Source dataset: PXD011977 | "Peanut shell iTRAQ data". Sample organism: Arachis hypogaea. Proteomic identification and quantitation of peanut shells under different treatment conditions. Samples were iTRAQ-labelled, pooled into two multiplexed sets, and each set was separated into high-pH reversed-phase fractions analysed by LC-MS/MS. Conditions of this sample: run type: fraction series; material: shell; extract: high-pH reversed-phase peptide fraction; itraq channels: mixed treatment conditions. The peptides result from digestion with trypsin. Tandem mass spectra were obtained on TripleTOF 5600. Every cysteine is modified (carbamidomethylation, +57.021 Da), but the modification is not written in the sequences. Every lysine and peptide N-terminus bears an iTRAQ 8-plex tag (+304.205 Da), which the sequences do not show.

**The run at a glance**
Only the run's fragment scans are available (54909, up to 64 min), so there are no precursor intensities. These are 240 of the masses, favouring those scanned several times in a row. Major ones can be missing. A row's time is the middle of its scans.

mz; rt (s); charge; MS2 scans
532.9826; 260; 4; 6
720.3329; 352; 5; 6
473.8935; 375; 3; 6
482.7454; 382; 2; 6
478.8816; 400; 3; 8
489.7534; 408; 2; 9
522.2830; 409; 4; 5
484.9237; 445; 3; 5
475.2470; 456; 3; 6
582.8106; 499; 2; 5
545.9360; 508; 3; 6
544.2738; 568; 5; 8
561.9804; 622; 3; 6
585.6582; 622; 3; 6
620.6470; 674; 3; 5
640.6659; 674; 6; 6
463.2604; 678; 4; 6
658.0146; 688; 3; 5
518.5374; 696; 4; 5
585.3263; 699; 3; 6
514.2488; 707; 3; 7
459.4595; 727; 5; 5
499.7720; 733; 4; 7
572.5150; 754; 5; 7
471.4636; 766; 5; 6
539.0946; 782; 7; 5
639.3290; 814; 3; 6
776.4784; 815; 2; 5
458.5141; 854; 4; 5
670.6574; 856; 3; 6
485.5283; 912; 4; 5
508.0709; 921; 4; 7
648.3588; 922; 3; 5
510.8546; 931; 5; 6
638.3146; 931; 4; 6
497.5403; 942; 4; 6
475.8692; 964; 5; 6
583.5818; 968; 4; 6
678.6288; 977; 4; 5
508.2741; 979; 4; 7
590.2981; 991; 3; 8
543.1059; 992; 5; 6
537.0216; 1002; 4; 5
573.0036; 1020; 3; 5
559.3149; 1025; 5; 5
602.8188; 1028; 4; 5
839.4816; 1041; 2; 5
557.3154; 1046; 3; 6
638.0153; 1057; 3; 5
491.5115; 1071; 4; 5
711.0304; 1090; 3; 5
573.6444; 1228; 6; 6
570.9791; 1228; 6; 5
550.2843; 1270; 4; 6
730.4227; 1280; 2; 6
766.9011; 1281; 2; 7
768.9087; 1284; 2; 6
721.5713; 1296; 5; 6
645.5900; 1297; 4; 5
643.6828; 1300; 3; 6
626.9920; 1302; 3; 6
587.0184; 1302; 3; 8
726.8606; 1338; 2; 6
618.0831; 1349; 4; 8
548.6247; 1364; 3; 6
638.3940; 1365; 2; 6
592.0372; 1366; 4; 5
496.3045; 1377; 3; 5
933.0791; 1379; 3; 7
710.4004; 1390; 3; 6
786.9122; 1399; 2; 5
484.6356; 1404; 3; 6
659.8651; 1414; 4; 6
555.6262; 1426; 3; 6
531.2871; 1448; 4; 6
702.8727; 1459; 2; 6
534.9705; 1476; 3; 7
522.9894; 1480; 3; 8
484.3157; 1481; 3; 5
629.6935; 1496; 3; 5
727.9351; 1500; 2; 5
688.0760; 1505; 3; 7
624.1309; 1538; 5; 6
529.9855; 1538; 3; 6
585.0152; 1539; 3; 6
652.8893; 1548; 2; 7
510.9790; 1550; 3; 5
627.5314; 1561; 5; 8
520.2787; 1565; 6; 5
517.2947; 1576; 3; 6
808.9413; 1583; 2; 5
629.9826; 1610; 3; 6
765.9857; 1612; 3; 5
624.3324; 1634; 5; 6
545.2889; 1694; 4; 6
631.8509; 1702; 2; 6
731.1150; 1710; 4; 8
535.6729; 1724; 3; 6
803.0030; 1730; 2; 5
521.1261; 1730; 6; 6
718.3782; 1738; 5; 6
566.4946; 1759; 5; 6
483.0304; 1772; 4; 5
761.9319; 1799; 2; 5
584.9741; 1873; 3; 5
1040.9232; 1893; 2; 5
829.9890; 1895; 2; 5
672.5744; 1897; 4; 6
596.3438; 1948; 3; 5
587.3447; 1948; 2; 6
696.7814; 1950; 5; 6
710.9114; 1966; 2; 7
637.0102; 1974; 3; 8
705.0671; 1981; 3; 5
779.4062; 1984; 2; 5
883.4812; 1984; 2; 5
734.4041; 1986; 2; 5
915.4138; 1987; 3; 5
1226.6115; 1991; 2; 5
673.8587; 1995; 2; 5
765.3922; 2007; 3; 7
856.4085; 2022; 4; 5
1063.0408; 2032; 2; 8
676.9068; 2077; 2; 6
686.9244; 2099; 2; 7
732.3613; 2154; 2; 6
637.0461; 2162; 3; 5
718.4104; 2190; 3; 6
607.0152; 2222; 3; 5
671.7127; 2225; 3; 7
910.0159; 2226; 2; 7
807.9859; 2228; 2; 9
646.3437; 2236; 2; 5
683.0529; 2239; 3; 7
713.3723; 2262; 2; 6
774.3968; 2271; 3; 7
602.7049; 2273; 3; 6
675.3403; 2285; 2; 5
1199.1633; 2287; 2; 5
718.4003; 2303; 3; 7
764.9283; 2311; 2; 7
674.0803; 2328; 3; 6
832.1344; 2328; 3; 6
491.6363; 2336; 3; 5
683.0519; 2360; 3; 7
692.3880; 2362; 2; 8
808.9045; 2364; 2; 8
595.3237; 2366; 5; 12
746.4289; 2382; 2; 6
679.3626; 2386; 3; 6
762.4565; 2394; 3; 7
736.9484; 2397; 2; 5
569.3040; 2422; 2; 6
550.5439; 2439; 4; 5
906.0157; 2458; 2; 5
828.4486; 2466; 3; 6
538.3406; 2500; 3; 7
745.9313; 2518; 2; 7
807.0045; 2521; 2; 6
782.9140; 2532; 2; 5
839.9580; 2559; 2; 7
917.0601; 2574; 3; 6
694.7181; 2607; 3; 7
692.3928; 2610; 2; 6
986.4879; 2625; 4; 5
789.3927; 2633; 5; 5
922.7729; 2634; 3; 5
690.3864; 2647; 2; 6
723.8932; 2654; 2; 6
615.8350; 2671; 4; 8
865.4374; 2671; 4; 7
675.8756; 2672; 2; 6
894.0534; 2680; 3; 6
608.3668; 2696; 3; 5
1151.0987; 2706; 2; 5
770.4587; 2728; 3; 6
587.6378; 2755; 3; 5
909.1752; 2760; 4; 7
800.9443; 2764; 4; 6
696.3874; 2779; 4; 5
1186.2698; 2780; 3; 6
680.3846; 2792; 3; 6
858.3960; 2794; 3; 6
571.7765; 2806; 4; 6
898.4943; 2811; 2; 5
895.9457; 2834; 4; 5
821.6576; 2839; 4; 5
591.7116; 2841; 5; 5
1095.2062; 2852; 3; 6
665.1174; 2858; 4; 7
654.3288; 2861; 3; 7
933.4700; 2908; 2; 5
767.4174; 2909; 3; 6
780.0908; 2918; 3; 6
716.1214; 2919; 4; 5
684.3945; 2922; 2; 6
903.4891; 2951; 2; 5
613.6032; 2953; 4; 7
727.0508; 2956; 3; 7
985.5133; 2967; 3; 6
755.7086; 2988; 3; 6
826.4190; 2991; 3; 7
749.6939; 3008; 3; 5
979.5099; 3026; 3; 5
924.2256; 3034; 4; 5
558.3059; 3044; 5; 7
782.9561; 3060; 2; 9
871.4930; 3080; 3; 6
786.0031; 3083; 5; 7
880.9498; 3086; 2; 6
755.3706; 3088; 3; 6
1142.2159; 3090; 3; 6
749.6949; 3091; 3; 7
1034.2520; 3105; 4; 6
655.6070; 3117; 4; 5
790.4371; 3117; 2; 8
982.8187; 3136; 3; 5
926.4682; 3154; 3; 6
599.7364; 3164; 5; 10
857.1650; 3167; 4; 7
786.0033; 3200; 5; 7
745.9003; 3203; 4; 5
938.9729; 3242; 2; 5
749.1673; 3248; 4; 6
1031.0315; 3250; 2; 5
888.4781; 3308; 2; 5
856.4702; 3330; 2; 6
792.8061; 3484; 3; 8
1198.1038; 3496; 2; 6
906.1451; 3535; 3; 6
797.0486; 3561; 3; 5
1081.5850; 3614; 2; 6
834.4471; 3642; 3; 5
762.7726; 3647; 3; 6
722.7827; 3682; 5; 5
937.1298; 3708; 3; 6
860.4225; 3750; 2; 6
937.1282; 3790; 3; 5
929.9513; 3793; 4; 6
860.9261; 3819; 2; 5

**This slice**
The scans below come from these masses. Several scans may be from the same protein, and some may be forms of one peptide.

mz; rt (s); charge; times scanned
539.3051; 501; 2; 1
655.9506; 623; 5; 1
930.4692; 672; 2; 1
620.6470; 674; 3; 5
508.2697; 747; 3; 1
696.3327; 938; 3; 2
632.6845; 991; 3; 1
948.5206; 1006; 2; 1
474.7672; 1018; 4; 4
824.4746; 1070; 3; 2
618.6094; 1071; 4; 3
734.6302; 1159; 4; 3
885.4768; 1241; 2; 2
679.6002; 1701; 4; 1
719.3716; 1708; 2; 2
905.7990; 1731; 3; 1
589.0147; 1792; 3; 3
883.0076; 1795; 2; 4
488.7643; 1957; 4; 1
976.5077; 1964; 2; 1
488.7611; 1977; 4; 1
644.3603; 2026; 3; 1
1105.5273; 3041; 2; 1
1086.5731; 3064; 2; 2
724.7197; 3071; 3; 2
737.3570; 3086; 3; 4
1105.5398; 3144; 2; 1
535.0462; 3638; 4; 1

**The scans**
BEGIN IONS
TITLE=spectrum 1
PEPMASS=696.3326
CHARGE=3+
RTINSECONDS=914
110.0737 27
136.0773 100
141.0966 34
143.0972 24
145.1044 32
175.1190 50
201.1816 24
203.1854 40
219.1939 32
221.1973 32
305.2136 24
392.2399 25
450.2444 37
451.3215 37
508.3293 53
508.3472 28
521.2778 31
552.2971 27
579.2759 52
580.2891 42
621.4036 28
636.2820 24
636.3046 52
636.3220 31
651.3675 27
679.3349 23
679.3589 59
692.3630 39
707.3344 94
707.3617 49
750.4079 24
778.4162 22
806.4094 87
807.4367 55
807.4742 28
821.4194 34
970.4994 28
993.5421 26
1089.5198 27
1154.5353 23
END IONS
Assignment: SEN[+0.9840]AVQANM[+15.9949]ELEFQR (near certain, 99%)
Interpreted peaks: 806.4094 = b5; 679.3589 = a4; 175.1190 = y1; 707.3617 = b4; 692.3630 = y5; 450.2444 = y3; 821.4194 = y6; 521.2778 = b2; 636.3220 = b3; 392.2399 = b1; 305.2136 = tag ion

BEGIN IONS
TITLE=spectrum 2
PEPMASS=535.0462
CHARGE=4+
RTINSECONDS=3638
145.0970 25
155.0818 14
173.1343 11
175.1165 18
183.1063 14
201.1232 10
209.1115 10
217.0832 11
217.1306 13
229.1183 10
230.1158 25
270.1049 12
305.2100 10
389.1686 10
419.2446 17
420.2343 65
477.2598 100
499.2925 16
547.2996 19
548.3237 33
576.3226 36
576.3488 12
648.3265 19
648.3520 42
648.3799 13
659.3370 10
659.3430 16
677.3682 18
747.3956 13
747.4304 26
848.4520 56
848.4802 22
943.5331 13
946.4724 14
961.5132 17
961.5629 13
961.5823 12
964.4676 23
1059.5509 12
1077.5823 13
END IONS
Assignment: N[+0.9840]GVTATDLVLTVTQMLR (near certain, 99%)
Interpreted peaks: 477.2598 = b2; 420.2343 = b1; 848.4520 = y7; 648.3520 = y5; 576.3226 = b3; 548.3237 = a3; 747.4304 = y6; 547.2996 = y4; 175.1165 = y1; 677.3682 = b4; 419.2446 = y3; 946.4724 = b7-H2O; 961.5629 = y8; 943.5331 = y8-H2O; 1077.5823 = b8; 1059.5509 = b8-H2O; 217.0832 = int(TD); 229.1183 = int(DL); 201.1232 = int(VT); 389.1686 = int(TATD); 305.2100 = tag ion

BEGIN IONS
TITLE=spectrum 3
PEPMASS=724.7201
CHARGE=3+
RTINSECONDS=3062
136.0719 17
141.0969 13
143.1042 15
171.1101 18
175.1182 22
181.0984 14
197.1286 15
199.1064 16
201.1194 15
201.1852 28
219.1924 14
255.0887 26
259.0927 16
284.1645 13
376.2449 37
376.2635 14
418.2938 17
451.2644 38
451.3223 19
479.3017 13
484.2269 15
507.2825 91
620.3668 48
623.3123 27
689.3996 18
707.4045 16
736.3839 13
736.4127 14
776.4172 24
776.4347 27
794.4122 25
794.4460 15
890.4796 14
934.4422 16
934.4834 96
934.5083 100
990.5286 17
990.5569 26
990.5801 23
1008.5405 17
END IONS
Assignment: AMISSLTMVPTIGDIYR (near certain, 99%)
Interpreted peaks: 934.5083 = y8; 507.2825 = b2; 620.3668 = b3; 451.2644 = y3; 376.2449 = b1; 776.4347 = b5-H2O; 623.3123 = y5; 990.5569 = b7-H2O; 175.1182 = y1; 171.1101 = int(IG); 689.3996 = b4-H2O; 707.4045 = b4; 199.1064 = int(PT); 794.4460 = b5; 197.1286 = int(VP); 181.0984 = int(PT-H2O); 736.4127 = y6; 479.3017 = a2

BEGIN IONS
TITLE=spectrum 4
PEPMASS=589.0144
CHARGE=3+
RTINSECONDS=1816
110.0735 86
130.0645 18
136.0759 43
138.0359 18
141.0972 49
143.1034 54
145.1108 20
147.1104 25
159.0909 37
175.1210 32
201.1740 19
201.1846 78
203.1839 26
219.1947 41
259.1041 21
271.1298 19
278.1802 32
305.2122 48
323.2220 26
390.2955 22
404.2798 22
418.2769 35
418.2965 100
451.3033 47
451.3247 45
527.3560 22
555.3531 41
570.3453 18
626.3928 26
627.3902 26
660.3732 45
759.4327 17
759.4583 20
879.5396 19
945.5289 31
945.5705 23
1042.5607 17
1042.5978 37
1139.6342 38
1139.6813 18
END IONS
Assignment: IHAPPSVVWSIVR (near certain, 99%)
Interpreted peaks: 418.2965 = b1; 110.0735 = immonium H; 305.2122 = tag ion; 660.3732 = y5; 555.3531 = b2; 159.0909 = immonium W; 1042.5978 = y9; 175.1210 = y1; 278.1802 = b2++; 626.3928 = b3; 945.5705 = y8; 527.3560 = a2; 390.2955 = a1; 759.4583 = y6

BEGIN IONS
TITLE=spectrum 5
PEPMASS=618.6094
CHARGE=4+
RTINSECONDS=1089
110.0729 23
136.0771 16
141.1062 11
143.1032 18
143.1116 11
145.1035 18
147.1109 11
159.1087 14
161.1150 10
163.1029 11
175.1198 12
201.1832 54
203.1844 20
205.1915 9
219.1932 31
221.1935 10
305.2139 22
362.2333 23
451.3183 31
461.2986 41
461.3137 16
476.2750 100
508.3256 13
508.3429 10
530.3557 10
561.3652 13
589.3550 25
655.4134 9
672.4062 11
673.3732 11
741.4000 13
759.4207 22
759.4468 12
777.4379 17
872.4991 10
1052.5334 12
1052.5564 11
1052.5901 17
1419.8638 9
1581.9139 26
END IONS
Assignment: GNLTSLPKPGGGEFGK (near certain, 99%)
Interpreted peaks: 476.2750 = b2; 451.3183 = y1; 1581.9139 = y10; 589.3550 = b3; 362.2333 = b1; 759.4207 = b5-H2O; 305.2139 = tag ion; 777.4379 = b5; 561.3652 = a3; 672.4062 = b4-H2O; 673.3732 = b4-NH3; 1052.5564 = y8; 508.3429 = y2; 872.4991 = b6-H2O; 530.3557 = int(PK); 655.4134 = y3; 1419.8638 = b8

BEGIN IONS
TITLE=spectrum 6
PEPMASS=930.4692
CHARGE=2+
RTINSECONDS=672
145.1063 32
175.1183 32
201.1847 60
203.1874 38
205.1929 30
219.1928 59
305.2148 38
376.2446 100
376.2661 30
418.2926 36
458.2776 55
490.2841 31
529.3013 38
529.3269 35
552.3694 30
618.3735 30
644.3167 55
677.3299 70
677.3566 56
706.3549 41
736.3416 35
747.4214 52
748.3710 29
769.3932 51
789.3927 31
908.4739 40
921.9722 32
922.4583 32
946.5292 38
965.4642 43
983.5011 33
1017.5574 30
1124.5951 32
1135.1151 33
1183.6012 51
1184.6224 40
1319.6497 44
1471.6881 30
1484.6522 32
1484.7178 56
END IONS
Assignment: AGEDAETLGLTGHER (very likely, 90%)
Interpreted peaks: 376.2446 = b1; 677.3299 = b4; 1484.7178 = y14; 1183.6012 = y11; 769.3932 = y7; 175.1183 = y1; 921.9722 = precursor-NH3++; 748.3710 = b5

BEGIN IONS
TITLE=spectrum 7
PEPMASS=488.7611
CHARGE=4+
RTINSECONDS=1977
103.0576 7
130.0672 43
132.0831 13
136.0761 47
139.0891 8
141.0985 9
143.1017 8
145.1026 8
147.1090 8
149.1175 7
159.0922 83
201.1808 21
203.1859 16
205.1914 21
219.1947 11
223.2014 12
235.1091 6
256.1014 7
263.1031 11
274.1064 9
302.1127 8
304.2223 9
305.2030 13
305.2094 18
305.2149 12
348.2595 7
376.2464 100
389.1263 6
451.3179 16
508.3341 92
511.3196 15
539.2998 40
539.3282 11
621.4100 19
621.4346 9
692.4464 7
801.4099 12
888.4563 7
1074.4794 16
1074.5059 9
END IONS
Assignment: AYFDSADWALGK (near certain, 99%)
Interpreted peaks: 376.2464 = b1; 508.3341 = y2; 159.0922 = immonium W; 136.0761 = immonium Y; 451.3179 = y1; 511.3196 = a2; 801.4099 = b4; 305.2149 = tag ion; 263.1031 = int(FD); 621.4346 = y3; 1074.5059 = b7; 302.1127 = int(DW); 348.2595 = a1; 888.4563 = b5; 235.1091 = int(FD-CO)

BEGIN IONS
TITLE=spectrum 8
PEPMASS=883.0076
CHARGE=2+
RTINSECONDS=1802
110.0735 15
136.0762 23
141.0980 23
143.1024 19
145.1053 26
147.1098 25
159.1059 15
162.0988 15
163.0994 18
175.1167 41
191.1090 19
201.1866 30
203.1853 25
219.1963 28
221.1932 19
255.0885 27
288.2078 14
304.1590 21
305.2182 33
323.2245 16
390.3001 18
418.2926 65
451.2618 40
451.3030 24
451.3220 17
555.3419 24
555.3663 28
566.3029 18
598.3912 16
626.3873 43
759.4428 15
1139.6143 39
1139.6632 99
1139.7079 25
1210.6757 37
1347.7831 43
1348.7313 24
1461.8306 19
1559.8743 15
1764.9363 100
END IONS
The same neutral mass as scan 4, at another charge and at about the same time. Recurring here: scan 4's b1, b2, b3, y1 and y6.
Assignment: IHAPPSVVWSIVR (very likely, 90%)
Interpreted peaks: 1139.6632 = y10; 418.2926 = b1; 626.3873 = b3; 175.1167 = y1; 1210.6757 = y11; 555.3419 = b2; 390.3001 = a1; 598.3912 = a3; 759.4428 = y6; 110.0735 = immonium H

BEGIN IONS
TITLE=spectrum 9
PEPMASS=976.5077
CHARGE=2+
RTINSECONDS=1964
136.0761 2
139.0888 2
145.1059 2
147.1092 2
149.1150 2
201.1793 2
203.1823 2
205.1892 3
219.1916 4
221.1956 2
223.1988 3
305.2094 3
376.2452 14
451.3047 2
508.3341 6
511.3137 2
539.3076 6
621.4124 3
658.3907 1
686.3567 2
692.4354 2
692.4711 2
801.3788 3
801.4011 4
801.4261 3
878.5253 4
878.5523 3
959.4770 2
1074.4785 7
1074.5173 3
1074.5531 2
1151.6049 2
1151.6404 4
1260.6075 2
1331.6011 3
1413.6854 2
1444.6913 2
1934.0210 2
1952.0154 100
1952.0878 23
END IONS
Same neutral mass as scan 7, at another charge and at about the same time. The peaks in common include that scan's b1, b4, b7 and y2.
Assignment: AYFDSADWALGK (near certain, 99%)
Interpreted peaks: 1952.0154 = precursor; 376.2452 = b1; 508.3341 = y2; 539.3076 = b2; 801.4011 = b4; 1151.6404 = y8; 305.2094 = tag ion; 1074.5173 = b7; 878.5523 = y5; 621.4124 = y3; 1331.6011 = b9; 511.3137 = a2; 1260.6075 = b8; 136.0761 = immonium Y; 959.4770 = b6; 692.4711 = y4; 1444.6913 = b10; 658.3907 = a3

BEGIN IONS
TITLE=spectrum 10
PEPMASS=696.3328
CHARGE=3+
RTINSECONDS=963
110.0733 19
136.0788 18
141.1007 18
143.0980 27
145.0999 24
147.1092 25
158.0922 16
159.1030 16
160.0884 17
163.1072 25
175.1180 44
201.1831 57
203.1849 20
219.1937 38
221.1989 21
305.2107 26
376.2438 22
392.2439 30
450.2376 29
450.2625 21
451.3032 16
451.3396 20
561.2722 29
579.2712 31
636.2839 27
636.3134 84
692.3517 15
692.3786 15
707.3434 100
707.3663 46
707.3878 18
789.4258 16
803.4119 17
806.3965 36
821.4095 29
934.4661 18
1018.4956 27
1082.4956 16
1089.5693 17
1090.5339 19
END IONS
Same precursor as scan 1. Recurring here: that scan's b1, b3, y1, y3, y5 and y6.
Assignment: SEN[+0.9840]AVQANM[+15.9949]ELEFQR (near certain, 98%)
Interpreted peaks: 707.3434 = b4; 636.3134 = b3; 175.1180 = y1; 392.2439 = b1; 821.4095 = y6; 450.2376 = y3; 561.2722 = y4-H2O; 1018.4956 = y8-CH4SO; 305.2107 = tag ion; 934.4661 = b6; 803.4119 = y6-H2O; 1082.4956 = y8; 158.0922 = y1-NH3; 692.3786 = y5

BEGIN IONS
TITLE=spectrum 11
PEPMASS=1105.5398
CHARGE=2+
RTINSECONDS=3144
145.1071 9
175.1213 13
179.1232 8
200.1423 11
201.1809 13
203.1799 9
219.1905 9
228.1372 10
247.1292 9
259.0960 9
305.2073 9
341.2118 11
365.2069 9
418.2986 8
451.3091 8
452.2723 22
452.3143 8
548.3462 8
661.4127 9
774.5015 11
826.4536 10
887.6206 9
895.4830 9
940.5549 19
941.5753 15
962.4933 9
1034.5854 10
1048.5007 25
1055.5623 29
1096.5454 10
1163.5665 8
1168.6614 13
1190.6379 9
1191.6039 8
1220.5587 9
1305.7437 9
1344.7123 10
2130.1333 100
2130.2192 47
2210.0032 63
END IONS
Assignment: FVEFYGDGMGELSLADR (very likely, 90%)
Interpreted peaks: 1048.5007 = y10; 452.2723 = b1; 175.1213 = y1; 1096.5454 = precursor-H2O++; 1220.5587 = y12

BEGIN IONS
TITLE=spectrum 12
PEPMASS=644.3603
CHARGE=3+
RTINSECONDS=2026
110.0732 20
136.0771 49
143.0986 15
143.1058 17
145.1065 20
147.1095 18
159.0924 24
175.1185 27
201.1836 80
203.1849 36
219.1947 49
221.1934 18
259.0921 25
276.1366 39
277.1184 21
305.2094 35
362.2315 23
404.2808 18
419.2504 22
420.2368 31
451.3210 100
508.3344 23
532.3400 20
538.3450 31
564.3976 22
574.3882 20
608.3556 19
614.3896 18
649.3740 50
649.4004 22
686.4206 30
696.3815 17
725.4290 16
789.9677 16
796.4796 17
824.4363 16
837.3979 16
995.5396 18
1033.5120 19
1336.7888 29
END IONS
Assignment: no reliable match

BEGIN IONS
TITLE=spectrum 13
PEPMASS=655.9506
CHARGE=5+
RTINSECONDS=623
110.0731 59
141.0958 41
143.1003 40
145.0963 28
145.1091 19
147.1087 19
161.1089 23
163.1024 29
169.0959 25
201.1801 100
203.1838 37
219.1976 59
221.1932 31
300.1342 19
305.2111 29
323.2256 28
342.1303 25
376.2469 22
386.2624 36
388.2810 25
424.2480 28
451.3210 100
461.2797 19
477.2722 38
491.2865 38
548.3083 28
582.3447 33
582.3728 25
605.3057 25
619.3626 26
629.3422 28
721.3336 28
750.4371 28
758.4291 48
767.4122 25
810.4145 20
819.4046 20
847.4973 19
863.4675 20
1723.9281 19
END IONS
Assignment: ADDDKGEVENKADEPPAMK (very likely, 90%)
Interpreted peaks: 451.3210 = y1; 491.2865 = b2; 305.2111 = tag ion; 721.3336 = b4; 424.2480 = y5++; 750.4371 = y4; 767.4122 = b13+++; 342.1303 = int(DEP); 376.2469 = b1; 810.4145 = b14+++; 847.4973 = y5; 300.1342 = int(PAM)

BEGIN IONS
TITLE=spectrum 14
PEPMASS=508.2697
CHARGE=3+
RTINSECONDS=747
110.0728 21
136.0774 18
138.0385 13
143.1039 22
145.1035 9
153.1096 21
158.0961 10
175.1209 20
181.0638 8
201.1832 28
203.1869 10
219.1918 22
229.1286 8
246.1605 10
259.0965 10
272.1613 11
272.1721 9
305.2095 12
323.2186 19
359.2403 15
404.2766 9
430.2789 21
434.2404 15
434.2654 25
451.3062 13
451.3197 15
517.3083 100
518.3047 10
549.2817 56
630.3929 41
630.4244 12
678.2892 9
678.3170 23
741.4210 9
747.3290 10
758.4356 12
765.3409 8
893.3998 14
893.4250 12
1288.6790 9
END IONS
Assignment: EDESQLSAIAR (near certain, 99%)
Interpreted peaks: 517.3083 = y5; 549.2817 = b2; 630.3929 = y6; 678.3170 = b3; 430.2789 = y4; 175.1209 = y1; 359.2403 = y3; 893.4250 = b5; 272.1613 = int(LSA); 246.1605 = y2; 741.4210 = y7-NH3; 229.1286 = y2-NH3

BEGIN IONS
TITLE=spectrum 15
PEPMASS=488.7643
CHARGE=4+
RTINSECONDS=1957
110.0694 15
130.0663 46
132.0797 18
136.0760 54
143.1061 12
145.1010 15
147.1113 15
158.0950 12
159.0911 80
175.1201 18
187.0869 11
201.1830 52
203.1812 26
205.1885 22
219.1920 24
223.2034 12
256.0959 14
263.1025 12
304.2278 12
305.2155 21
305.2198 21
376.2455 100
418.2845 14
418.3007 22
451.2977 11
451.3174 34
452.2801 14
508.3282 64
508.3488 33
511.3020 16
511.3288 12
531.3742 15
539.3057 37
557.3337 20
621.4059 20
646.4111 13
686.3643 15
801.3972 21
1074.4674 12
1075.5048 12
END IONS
Same precursor as scan 7 and at about the same time. Shared peaks include that scan's b1, b4, y1 and y2.
Assignment: AYFDSADWALGK (very likely, 90%)
Interpreted peaks: 376.2455 = b1; 159.0911 = immonium W; 508.3282 = y2; 136.0760 = immonium Y; 539.3057 = b2; 451.3174 = y1; 801.3972 = b4; 621.4059 = y3; 686.3643 = b3

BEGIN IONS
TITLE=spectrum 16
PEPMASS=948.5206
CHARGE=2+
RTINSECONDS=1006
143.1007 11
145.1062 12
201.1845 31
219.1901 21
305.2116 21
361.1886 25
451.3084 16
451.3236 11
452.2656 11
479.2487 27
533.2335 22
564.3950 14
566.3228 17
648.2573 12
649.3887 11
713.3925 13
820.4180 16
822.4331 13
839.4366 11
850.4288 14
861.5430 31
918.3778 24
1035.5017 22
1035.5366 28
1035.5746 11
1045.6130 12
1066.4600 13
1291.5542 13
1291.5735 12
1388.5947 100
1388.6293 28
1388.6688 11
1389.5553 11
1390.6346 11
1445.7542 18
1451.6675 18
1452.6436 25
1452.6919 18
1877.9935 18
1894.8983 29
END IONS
Assignment: FNFHGQPAELK (near certain, 99%)
Interpreted peaks: 861.5430 = y5; 1035.5366 = b6; 305.2116 = tag ion; 1445.7542 = b10; 566.3228 = b2; 564.3950 = y2; 713.3925 = b3; 451.3236 = y1

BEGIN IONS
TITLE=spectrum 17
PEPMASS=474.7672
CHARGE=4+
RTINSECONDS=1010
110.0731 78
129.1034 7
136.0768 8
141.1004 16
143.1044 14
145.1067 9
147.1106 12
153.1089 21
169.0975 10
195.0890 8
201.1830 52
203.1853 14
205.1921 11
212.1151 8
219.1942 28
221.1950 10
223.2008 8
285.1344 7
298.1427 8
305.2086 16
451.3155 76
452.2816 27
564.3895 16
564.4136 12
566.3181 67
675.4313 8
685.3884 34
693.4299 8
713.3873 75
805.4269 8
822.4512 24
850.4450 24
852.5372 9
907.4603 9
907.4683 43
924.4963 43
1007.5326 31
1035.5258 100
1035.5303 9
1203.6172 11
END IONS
The same neutral mass as scan 16, at another charge and at about the same time. Recurring here: scan 16's b2, b3, b6 and y1.
Assignment: FNFHGQPAELK (near certain, 99%)
Interpreted peaks: 110.0731 = immonium H; 451.3155 = y1; 713.3873 = b3; 566.3181 = b2; 907.4683 = b5; 685.3884 = a3; 1007.5326 = a6; 452.2816 = b1; 850.4450 = b4; 822.4512 = a4; 305.2086 = tag ion; 141.1004 = int(PA-CO); 1203.6172 = b8; 169.0975 = int(PA); 1035.5303 = b6; 675.4313 = y3-H2O; 285.1344 = int(FH)

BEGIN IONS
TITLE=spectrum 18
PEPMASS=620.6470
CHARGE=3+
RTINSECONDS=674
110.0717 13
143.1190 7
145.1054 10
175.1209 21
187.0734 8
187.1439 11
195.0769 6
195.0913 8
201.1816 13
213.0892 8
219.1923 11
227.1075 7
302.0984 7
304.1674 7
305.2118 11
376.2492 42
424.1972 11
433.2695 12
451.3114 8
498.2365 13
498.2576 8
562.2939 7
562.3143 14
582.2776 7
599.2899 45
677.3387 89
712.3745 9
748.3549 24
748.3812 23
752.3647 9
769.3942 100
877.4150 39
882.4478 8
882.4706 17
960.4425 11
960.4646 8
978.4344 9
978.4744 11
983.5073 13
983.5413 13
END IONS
The same neutral mass as scan 6, at another charge and at about the same time. Recurring here: that scan's b1, b4, b5, y1 and y7.
Assignment: AGEDAETLGLTGHER (near certain, 99%)
Interpreted peaks: 769.3942 = y7; 677.3387 = b4; 599.2899 = y5; 376.2492 = b1; 877.4150 = b6; 748.3812 = b5; 175.1209 = y1; 882.4706 = y8; 562.3143 = b3; 498.2365 = y4; 983.5413 = y9; 110.0717 = immonium H; 433.2695 = b2; 305.2118 = tag ion; 978.4744 = b7; 424.1972 = y3-NH3; 712.3745 = y6; 752.3647 = y7-NH3; 960.4646 = b7-H2O; 187.0734 = int(GE); 304.1674 = y2; 302.0984 = int(GED)

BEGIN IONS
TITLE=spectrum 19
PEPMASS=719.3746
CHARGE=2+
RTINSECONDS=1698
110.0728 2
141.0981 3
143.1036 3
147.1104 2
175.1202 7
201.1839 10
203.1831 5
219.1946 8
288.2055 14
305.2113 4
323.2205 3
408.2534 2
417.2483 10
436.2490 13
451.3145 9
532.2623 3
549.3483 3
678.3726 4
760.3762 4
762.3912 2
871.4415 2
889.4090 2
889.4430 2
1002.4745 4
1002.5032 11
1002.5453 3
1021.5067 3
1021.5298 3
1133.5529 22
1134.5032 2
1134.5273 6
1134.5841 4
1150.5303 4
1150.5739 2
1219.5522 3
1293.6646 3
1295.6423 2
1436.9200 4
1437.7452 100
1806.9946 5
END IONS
Assignment: MLEVEDEIR (near certain, 99%)
Interpreted peaks: 1437.7452 = precursor; 288.2055 = y2; 436.2490 = b1; 1002.5032 = y8; 417.2483 = y3; 175.1202 = y1; 678.3726 = b3; 760.3762 = y6; 305.2113 = tag ion; 1021.5067 = b6; 532.2623 = y4; 889.4430 = y7; 1150.5739 = b7; 408.2534 = a1

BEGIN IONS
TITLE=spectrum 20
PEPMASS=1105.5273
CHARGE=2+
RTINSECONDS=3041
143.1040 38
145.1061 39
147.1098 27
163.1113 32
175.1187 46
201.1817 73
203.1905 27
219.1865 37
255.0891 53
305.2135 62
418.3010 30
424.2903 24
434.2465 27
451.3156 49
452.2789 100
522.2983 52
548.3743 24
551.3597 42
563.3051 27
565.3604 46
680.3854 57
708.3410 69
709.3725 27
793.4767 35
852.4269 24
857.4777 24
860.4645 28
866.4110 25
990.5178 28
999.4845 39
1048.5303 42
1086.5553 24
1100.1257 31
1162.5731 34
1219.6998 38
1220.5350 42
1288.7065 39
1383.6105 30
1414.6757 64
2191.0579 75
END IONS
The same precursor as scan 11, but 2 min earlier. Shared peaks include that scan's b1, y1 and y12.
Assignment: FVEFYGDGMGELSLADR (very likely, 90%)
Interpreted peaks: 452.2789 = b1; 305.2135 = tag ion; 680.3854 = b3; 175.1187 = y1; 551.3597 = b2; 1220.5350 = y12; 1162.5731 = b7; 1383.6105 = y13; 990.5178 = b5; 424.2903 = a1

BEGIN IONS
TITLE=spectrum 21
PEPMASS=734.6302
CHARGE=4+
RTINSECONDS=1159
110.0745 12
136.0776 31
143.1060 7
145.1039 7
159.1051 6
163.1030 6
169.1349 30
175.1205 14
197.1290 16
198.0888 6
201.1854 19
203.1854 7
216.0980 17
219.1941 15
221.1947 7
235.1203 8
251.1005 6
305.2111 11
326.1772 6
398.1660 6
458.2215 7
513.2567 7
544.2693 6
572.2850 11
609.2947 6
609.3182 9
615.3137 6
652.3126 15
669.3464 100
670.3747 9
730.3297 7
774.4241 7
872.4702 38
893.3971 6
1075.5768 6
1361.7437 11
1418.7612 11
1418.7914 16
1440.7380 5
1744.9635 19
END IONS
Assignment: no reliable match

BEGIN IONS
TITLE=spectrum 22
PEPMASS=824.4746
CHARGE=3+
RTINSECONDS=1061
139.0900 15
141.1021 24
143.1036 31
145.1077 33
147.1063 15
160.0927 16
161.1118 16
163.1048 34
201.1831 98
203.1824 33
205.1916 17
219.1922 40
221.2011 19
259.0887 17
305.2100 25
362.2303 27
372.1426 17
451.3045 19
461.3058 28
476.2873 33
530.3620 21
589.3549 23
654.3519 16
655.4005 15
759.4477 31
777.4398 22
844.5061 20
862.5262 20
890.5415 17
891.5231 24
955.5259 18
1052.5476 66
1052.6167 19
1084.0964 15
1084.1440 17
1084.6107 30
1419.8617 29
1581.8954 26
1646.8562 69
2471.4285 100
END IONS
Same neutral mass as scan 5, in a different charge state and at about the same time. Shared peaks include that scan's b1, b3, b5, b8, y3, y8 and y10.
Assignment: GNLTSLPKPGGGEFGK (near certain, 99%)
Interpreted peaks: 1052.5476 = y8; 1419.8617 = b8; 362.2303 = b1; 1581.8954 = y10; 305.2100 = tag ion; 891.5231 = y12++; 589.3549 = b3; 777.4398 = b5; 862.5262 = a6; 844.5061 = b12++; 451.3045 = y1; 955.5259 = y7; 890.5415 = b6; 655.4005 = y3

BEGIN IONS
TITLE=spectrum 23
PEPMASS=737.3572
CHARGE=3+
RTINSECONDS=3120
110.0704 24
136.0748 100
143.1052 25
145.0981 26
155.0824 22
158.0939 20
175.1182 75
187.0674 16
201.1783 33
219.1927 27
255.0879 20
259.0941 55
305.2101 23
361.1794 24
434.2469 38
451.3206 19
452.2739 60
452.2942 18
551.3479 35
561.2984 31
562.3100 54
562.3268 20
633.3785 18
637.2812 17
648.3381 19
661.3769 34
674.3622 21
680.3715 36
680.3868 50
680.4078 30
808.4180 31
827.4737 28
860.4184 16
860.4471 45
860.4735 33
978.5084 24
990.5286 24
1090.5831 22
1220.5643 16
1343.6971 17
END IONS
Same neutral mass as scan 20, in a different charge state. The peaks in common include that scan's b1, b2, b3, b5 and y1.
Assignment: FVEFYGDGMGELSLADR (near certain, 99%)
Interpreted peaks: 136.0748 = immonium Y; 175.1182 = y1; 452.2739 = b1; 680.3868 = b3; 860.4471 = y8; 551.3479 = b2; 561.2984 = y5; 827.4737 = b4; 361.1794 = y3; 990.5286 = b5; 305.2101 = tag ion; 158.0939 = y1-NH3; 1220.5643 = y12

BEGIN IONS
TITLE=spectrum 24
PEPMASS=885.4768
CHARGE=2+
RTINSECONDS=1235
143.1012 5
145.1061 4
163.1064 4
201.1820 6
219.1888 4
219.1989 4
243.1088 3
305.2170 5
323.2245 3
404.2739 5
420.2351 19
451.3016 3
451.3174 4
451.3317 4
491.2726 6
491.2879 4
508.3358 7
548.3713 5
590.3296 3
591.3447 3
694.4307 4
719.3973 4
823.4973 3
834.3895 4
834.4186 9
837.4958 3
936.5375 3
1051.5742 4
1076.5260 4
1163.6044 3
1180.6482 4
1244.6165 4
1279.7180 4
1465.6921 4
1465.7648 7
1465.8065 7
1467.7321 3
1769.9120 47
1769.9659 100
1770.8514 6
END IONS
Assignment: DAVEDLESVGK (near certain, 99%)
Interpreted peaks: 1769.9659 = precursor; 420.2351 = b1; 834.4186 = b5; 508.3358 = y2; 491.2726 = b2; 451.3174 = y1; 719.3973 = b4; 1180.6482 = y8; 1244.6165 = b9-H2O; 694.4307 = y4; 1051.5742 = y7; 1279.7180 = y9; 1076.5260 = b7; 1163.6044 = y8-NH3; 823.4973 = y5

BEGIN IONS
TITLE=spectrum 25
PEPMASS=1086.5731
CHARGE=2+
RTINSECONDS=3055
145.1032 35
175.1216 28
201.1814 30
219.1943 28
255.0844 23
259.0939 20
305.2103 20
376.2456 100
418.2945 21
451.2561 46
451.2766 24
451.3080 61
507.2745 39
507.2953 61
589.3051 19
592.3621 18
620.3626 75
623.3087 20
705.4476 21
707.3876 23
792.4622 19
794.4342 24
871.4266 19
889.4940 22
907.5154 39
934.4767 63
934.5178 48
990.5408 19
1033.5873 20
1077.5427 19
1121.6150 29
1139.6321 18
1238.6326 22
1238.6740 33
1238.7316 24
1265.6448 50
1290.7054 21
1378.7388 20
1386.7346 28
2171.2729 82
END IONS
Same neutral mass as scan 3, in a different charge state and at about the same time. The peaks in common include scan 3's b1, b2, b3, b5, y1, y5 and y8.
Assignment: AMISSLTMVPTIGDIYR (near certain, 99%)
Interpreted peaks: 376.2456 = b1; 620.3626 = b3; 507.2953 = b2; 1265.6448 = y11; 934.5178 = y8; 907.5154 = b6; 1238.6740 = b9; 1121.6150 = b8-H2O; 175.1216 = y1; 794.4342 = b5; 623.3087 = y5; 305.2103 = tag ion; 1033.5873 = y9; 1378.7388 = y12; 990.5408 = b7-H2O; 1139.6321 = b8

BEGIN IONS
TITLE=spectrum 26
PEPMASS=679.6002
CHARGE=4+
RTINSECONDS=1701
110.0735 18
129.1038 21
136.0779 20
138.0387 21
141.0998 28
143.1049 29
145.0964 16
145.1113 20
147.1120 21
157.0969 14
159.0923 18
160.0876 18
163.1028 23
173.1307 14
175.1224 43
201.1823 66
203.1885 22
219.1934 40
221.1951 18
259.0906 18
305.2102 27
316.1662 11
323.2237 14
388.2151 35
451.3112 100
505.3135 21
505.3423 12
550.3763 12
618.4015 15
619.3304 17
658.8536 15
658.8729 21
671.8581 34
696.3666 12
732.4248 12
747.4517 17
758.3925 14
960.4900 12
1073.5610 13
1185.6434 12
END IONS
Assignment: SLIEESGVEAIDTEDDGTVK (long shot, 30%); else SIIEESGVEAIDTEDDGTVK (long shot, 30%)
Interpreted peaks (first sequence): 451.3112 = y1; 305.2102 = tag ion; 747.4517 = b4; 618.4015 = b3; 550.3763 = y2

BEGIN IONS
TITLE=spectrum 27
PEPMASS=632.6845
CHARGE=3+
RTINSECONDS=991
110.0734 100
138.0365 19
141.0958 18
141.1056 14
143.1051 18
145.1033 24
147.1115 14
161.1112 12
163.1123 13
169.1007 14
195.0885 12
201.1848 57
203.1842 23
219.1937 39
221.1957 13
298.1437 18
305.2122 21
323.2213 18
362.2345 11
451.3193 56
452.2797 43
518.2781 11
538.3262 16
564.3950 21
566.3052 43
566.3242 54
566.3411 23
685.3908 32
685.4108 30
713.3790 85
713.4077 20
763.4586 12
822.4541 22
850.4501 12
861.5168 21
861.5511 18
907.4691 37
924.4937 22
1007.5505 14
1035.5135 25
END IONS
The same neutral mass as scan 16, at another charge and at about the same time. Recurring here: scan 16's b2, b3, b6, y1, y2 and y5.
Assignment: FNFHGQPAELK (near certain, 99%)
Interpreted peaks: 110.0734 = immonium H; 713.3790 = b3; 451.3193 = y1; 566.3242 = b2; 452.2797 = b1; 907.4691 = b5; 685.3908 = a3; 1035.5135 = b6; 822.4541 = a4; 305.2122 = tag ion; 564.3950 = y2; 861.5511 = y5; 538.3262 = a2; 195.0885 = int(HG); 850.4501 = b4; 518.2781 = b6++

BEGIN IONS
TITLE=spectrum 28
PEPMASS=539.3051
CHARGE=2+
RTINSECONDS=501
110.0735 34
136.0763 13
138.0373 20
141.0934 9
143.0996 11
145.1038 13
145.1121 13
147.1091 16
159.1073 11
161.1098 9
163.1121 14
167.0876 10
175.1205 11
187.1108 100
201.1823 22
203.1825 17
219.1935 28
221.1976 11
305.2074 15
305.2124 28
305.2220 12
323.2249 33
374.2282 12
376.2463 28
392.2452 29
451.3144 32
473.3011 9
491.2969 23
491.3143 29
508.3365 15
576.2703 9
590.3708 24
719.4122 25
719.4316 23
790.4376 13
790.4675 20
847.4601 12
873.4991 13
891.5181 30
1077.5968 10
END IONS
Assignment: SVVEATPA (near certain, 99%)
Interpreted peaks: 187.1108 = y2; 891.5181 = b6; 392.2452 = b1; 491.3143 = b2; 305.2124 = tag ion; 590.3708 = b3; 719.4316 = b4; 790.4675 = b5; 873.4991 = b6-H2O; 473.3011 = b2-H2O

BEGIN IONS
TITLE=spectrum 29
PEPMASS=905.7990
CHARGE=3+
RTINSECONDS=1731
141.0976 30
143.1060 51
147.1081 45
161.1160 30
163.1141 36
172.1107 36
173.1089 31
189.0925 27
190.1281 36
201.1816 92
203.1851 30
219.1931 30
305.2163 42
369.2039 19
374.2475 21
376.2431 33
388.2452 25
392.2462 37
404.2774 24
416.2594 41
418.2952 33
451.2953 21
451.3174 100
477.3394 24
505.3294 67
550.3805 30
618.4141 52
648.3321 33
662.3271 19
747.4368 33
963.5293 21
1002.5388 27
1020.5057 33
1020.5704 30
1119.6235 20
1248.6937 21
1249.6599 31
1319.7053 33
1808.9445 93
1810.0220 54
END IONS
Assignment: SLIEESGVEAIDTEDDGTVK (toss-up, 45%); else SIIEESGVEAIDTEDDGTVK (toss-up, 45%)
Interpreted peaks (first sequence): 451.3174 = y1; 505.3294 = b2; 618.4141 = b3; 392.2462 = b1; 1319.7053 = b10; 550.3805 = y2; 1002.5388 = b7-H2O; 477.3394 = a2; 963.5293 = b6; 1119.6235 = b8

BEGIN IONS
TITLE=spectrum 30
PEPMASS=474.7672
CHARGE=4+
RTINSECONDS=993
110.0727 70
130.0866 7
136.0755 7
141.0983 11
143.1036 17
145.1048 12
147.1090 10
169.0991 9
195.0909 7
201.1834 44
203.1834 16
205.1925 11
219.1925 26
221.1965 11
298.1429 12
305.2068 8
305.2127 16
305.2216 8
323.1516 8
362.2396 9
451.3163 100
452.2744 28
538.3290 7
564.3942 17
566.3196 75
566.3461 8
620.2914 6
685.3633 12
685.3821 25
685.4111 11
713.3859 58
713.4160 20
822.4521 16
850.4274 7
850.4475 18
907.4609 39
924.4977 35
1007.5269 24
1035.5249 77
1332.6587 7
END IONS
Same precursor as scan 17 and at about the same time. Shared peaks include scan 17's b1, b2, b3, b4, b5, b6 and y1.
Assignment: FNFHGQPAELK (near certain, 99%)
Interpreted peaks: 451.3163 = y1; 1035.5249 = b6; 566.3196 = b2; 110.0727 = immonium H; 713.3859 = b3; 907.4609 = b5; 452.2744 = b1; 685.3821 = a3; 1007.5269 = a6; 850.4475 = b4; 564.3942 = y2; 822.4521 = a4; 305.2127 = tag ion; 1332.6587 = b9; 538.3290 = a2

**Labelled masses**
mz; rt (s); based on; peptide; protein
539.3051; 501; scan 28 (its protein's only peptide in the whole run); SVVEATPA; Large ribosomal subunit protein uL22c (A0A444YH59) (rests on one peptide)
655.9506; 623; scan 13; ADDDKGEVENKADEPPAMK; THUMP domain-containing protein (A0A445D7C4)
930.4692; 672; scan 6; AGEDAETLGLTGHER; aconitate hydratase (A0A445BWT0)
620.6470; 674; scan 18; AGEDAETLGLTGHER; aconitate hydratase (A0A445BWT0)
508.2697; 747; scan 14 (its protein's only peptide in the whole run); EDESQLSAIAR; diphosphomevalonate decarboxylase (A0A444XUN0) (rests on one peptide)
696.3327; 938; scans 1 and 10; SEN[+0.9840]AVQANM[+15.9949]ELEFQR; a variant or close relative of aconitate hydratase (A0A445BWT0)
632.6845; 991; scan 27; FNFHGQPAELK; aconitate hydratase (A0A445BWT0)
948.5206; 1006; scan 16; FNFHGQPAELK; aconitate hydratase (A0A445BWT0)
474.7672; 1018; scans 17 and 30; FNFHGQPAELK; aconitate hydratase (A0A445BWT0)
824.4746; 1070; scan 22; GNLTSLPKPGGGEFGK; aconitate hydratase (A0A445BWT0)
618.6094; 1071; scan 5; GNLTSLPKPGGGEFGK; aconitate hydratase (A0A445BWT0)
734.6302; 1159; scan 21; unlabelled; -
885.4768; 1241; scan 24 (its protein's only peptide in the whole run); DAVEDLESVGK; DCD of Homo sapiens, a contaminant (rests on one peptide)
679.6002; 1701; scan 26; SLIEESGVEAIDTEDDGTVK (only a guess); polyribonucleotide nucleotidyltransferase (A0A445CS80), if the peptide is right
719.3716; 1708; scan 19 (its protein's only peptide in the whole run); MLEVEDEIR; CL1 (A0A445CGA6) (rests on one peptide)
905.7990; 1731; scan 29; SLIEESGVEAIDTEDDGTVK (I or L uncertain); polyribonucleotide nucleotidyltransferase (A0A445CS80)
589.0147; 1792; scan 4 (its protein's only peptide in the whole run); IHAPPSVVWSIVR; Abscisic acid receptor (A0A444WVQ5) (rests on one peptide)
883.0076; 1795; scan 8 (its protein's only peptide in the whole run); IHAPPSVVWSIVR; Abscisic acid receptor (A0A444WVQ5) (rests on one peptide)
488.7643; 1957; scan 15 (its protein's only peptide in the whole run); AYFDSADWALGK; Uncharacterized protein (A0A445CH97) (rests on one peptide)
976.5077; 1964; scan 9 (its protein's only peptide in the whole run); AYFDSADWALGK; Uncharacterized protein (A0A445CH97) (rests on one peptide)
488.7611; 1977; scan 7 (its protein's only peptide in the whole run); AYFDSADWALGK; Uncharacterized protein (A0A445CH97) (rests on one peptide)
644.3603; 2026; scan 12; unlabelled; -
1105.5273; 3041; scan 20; FVEFYGDGMGELSLADR; aconitate hydratase (A0A445BWT0)
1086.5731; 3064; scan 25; AMISSLTMVPTIGDIYR; polyribonucleotide nucleotidyltransferase (A0A445CS80)
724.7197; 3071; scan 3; AMISSLTMVPTIGDIYR; polyribonucleotide nucleotidyltransferase (A0A445CS80)
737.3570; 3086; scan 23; FVEFYGDGMGELSLADR; aconitate hydratase (A0A445BWT0)
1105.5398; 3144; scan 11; FVEFYGDGMGELSLADR; aconitate hydratase (A0A445BWT0)
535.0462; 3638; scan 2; N[+0.9840]GVTATDLVLTVTQMLR; aconitate hydratase (A0A445BWT0)

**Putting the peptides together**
- Scans 1, 2, 5, 6, 10, 11, 16, 17, 18, 20, 22, 23, 27 and 30: 6 peptides of aconitate hydratase (Ahy_A08g039624, A0A445BWT0) or of its close relatives.
- Scans 3, 25 and 29: 2 peptides of polyribonucleotide nucleotidyltransferase (Ahy_A06g029041, A0A445CS80). These scans cover residues 718-737 and 751-767 of its 955 residues. Scan 26 may belong here too.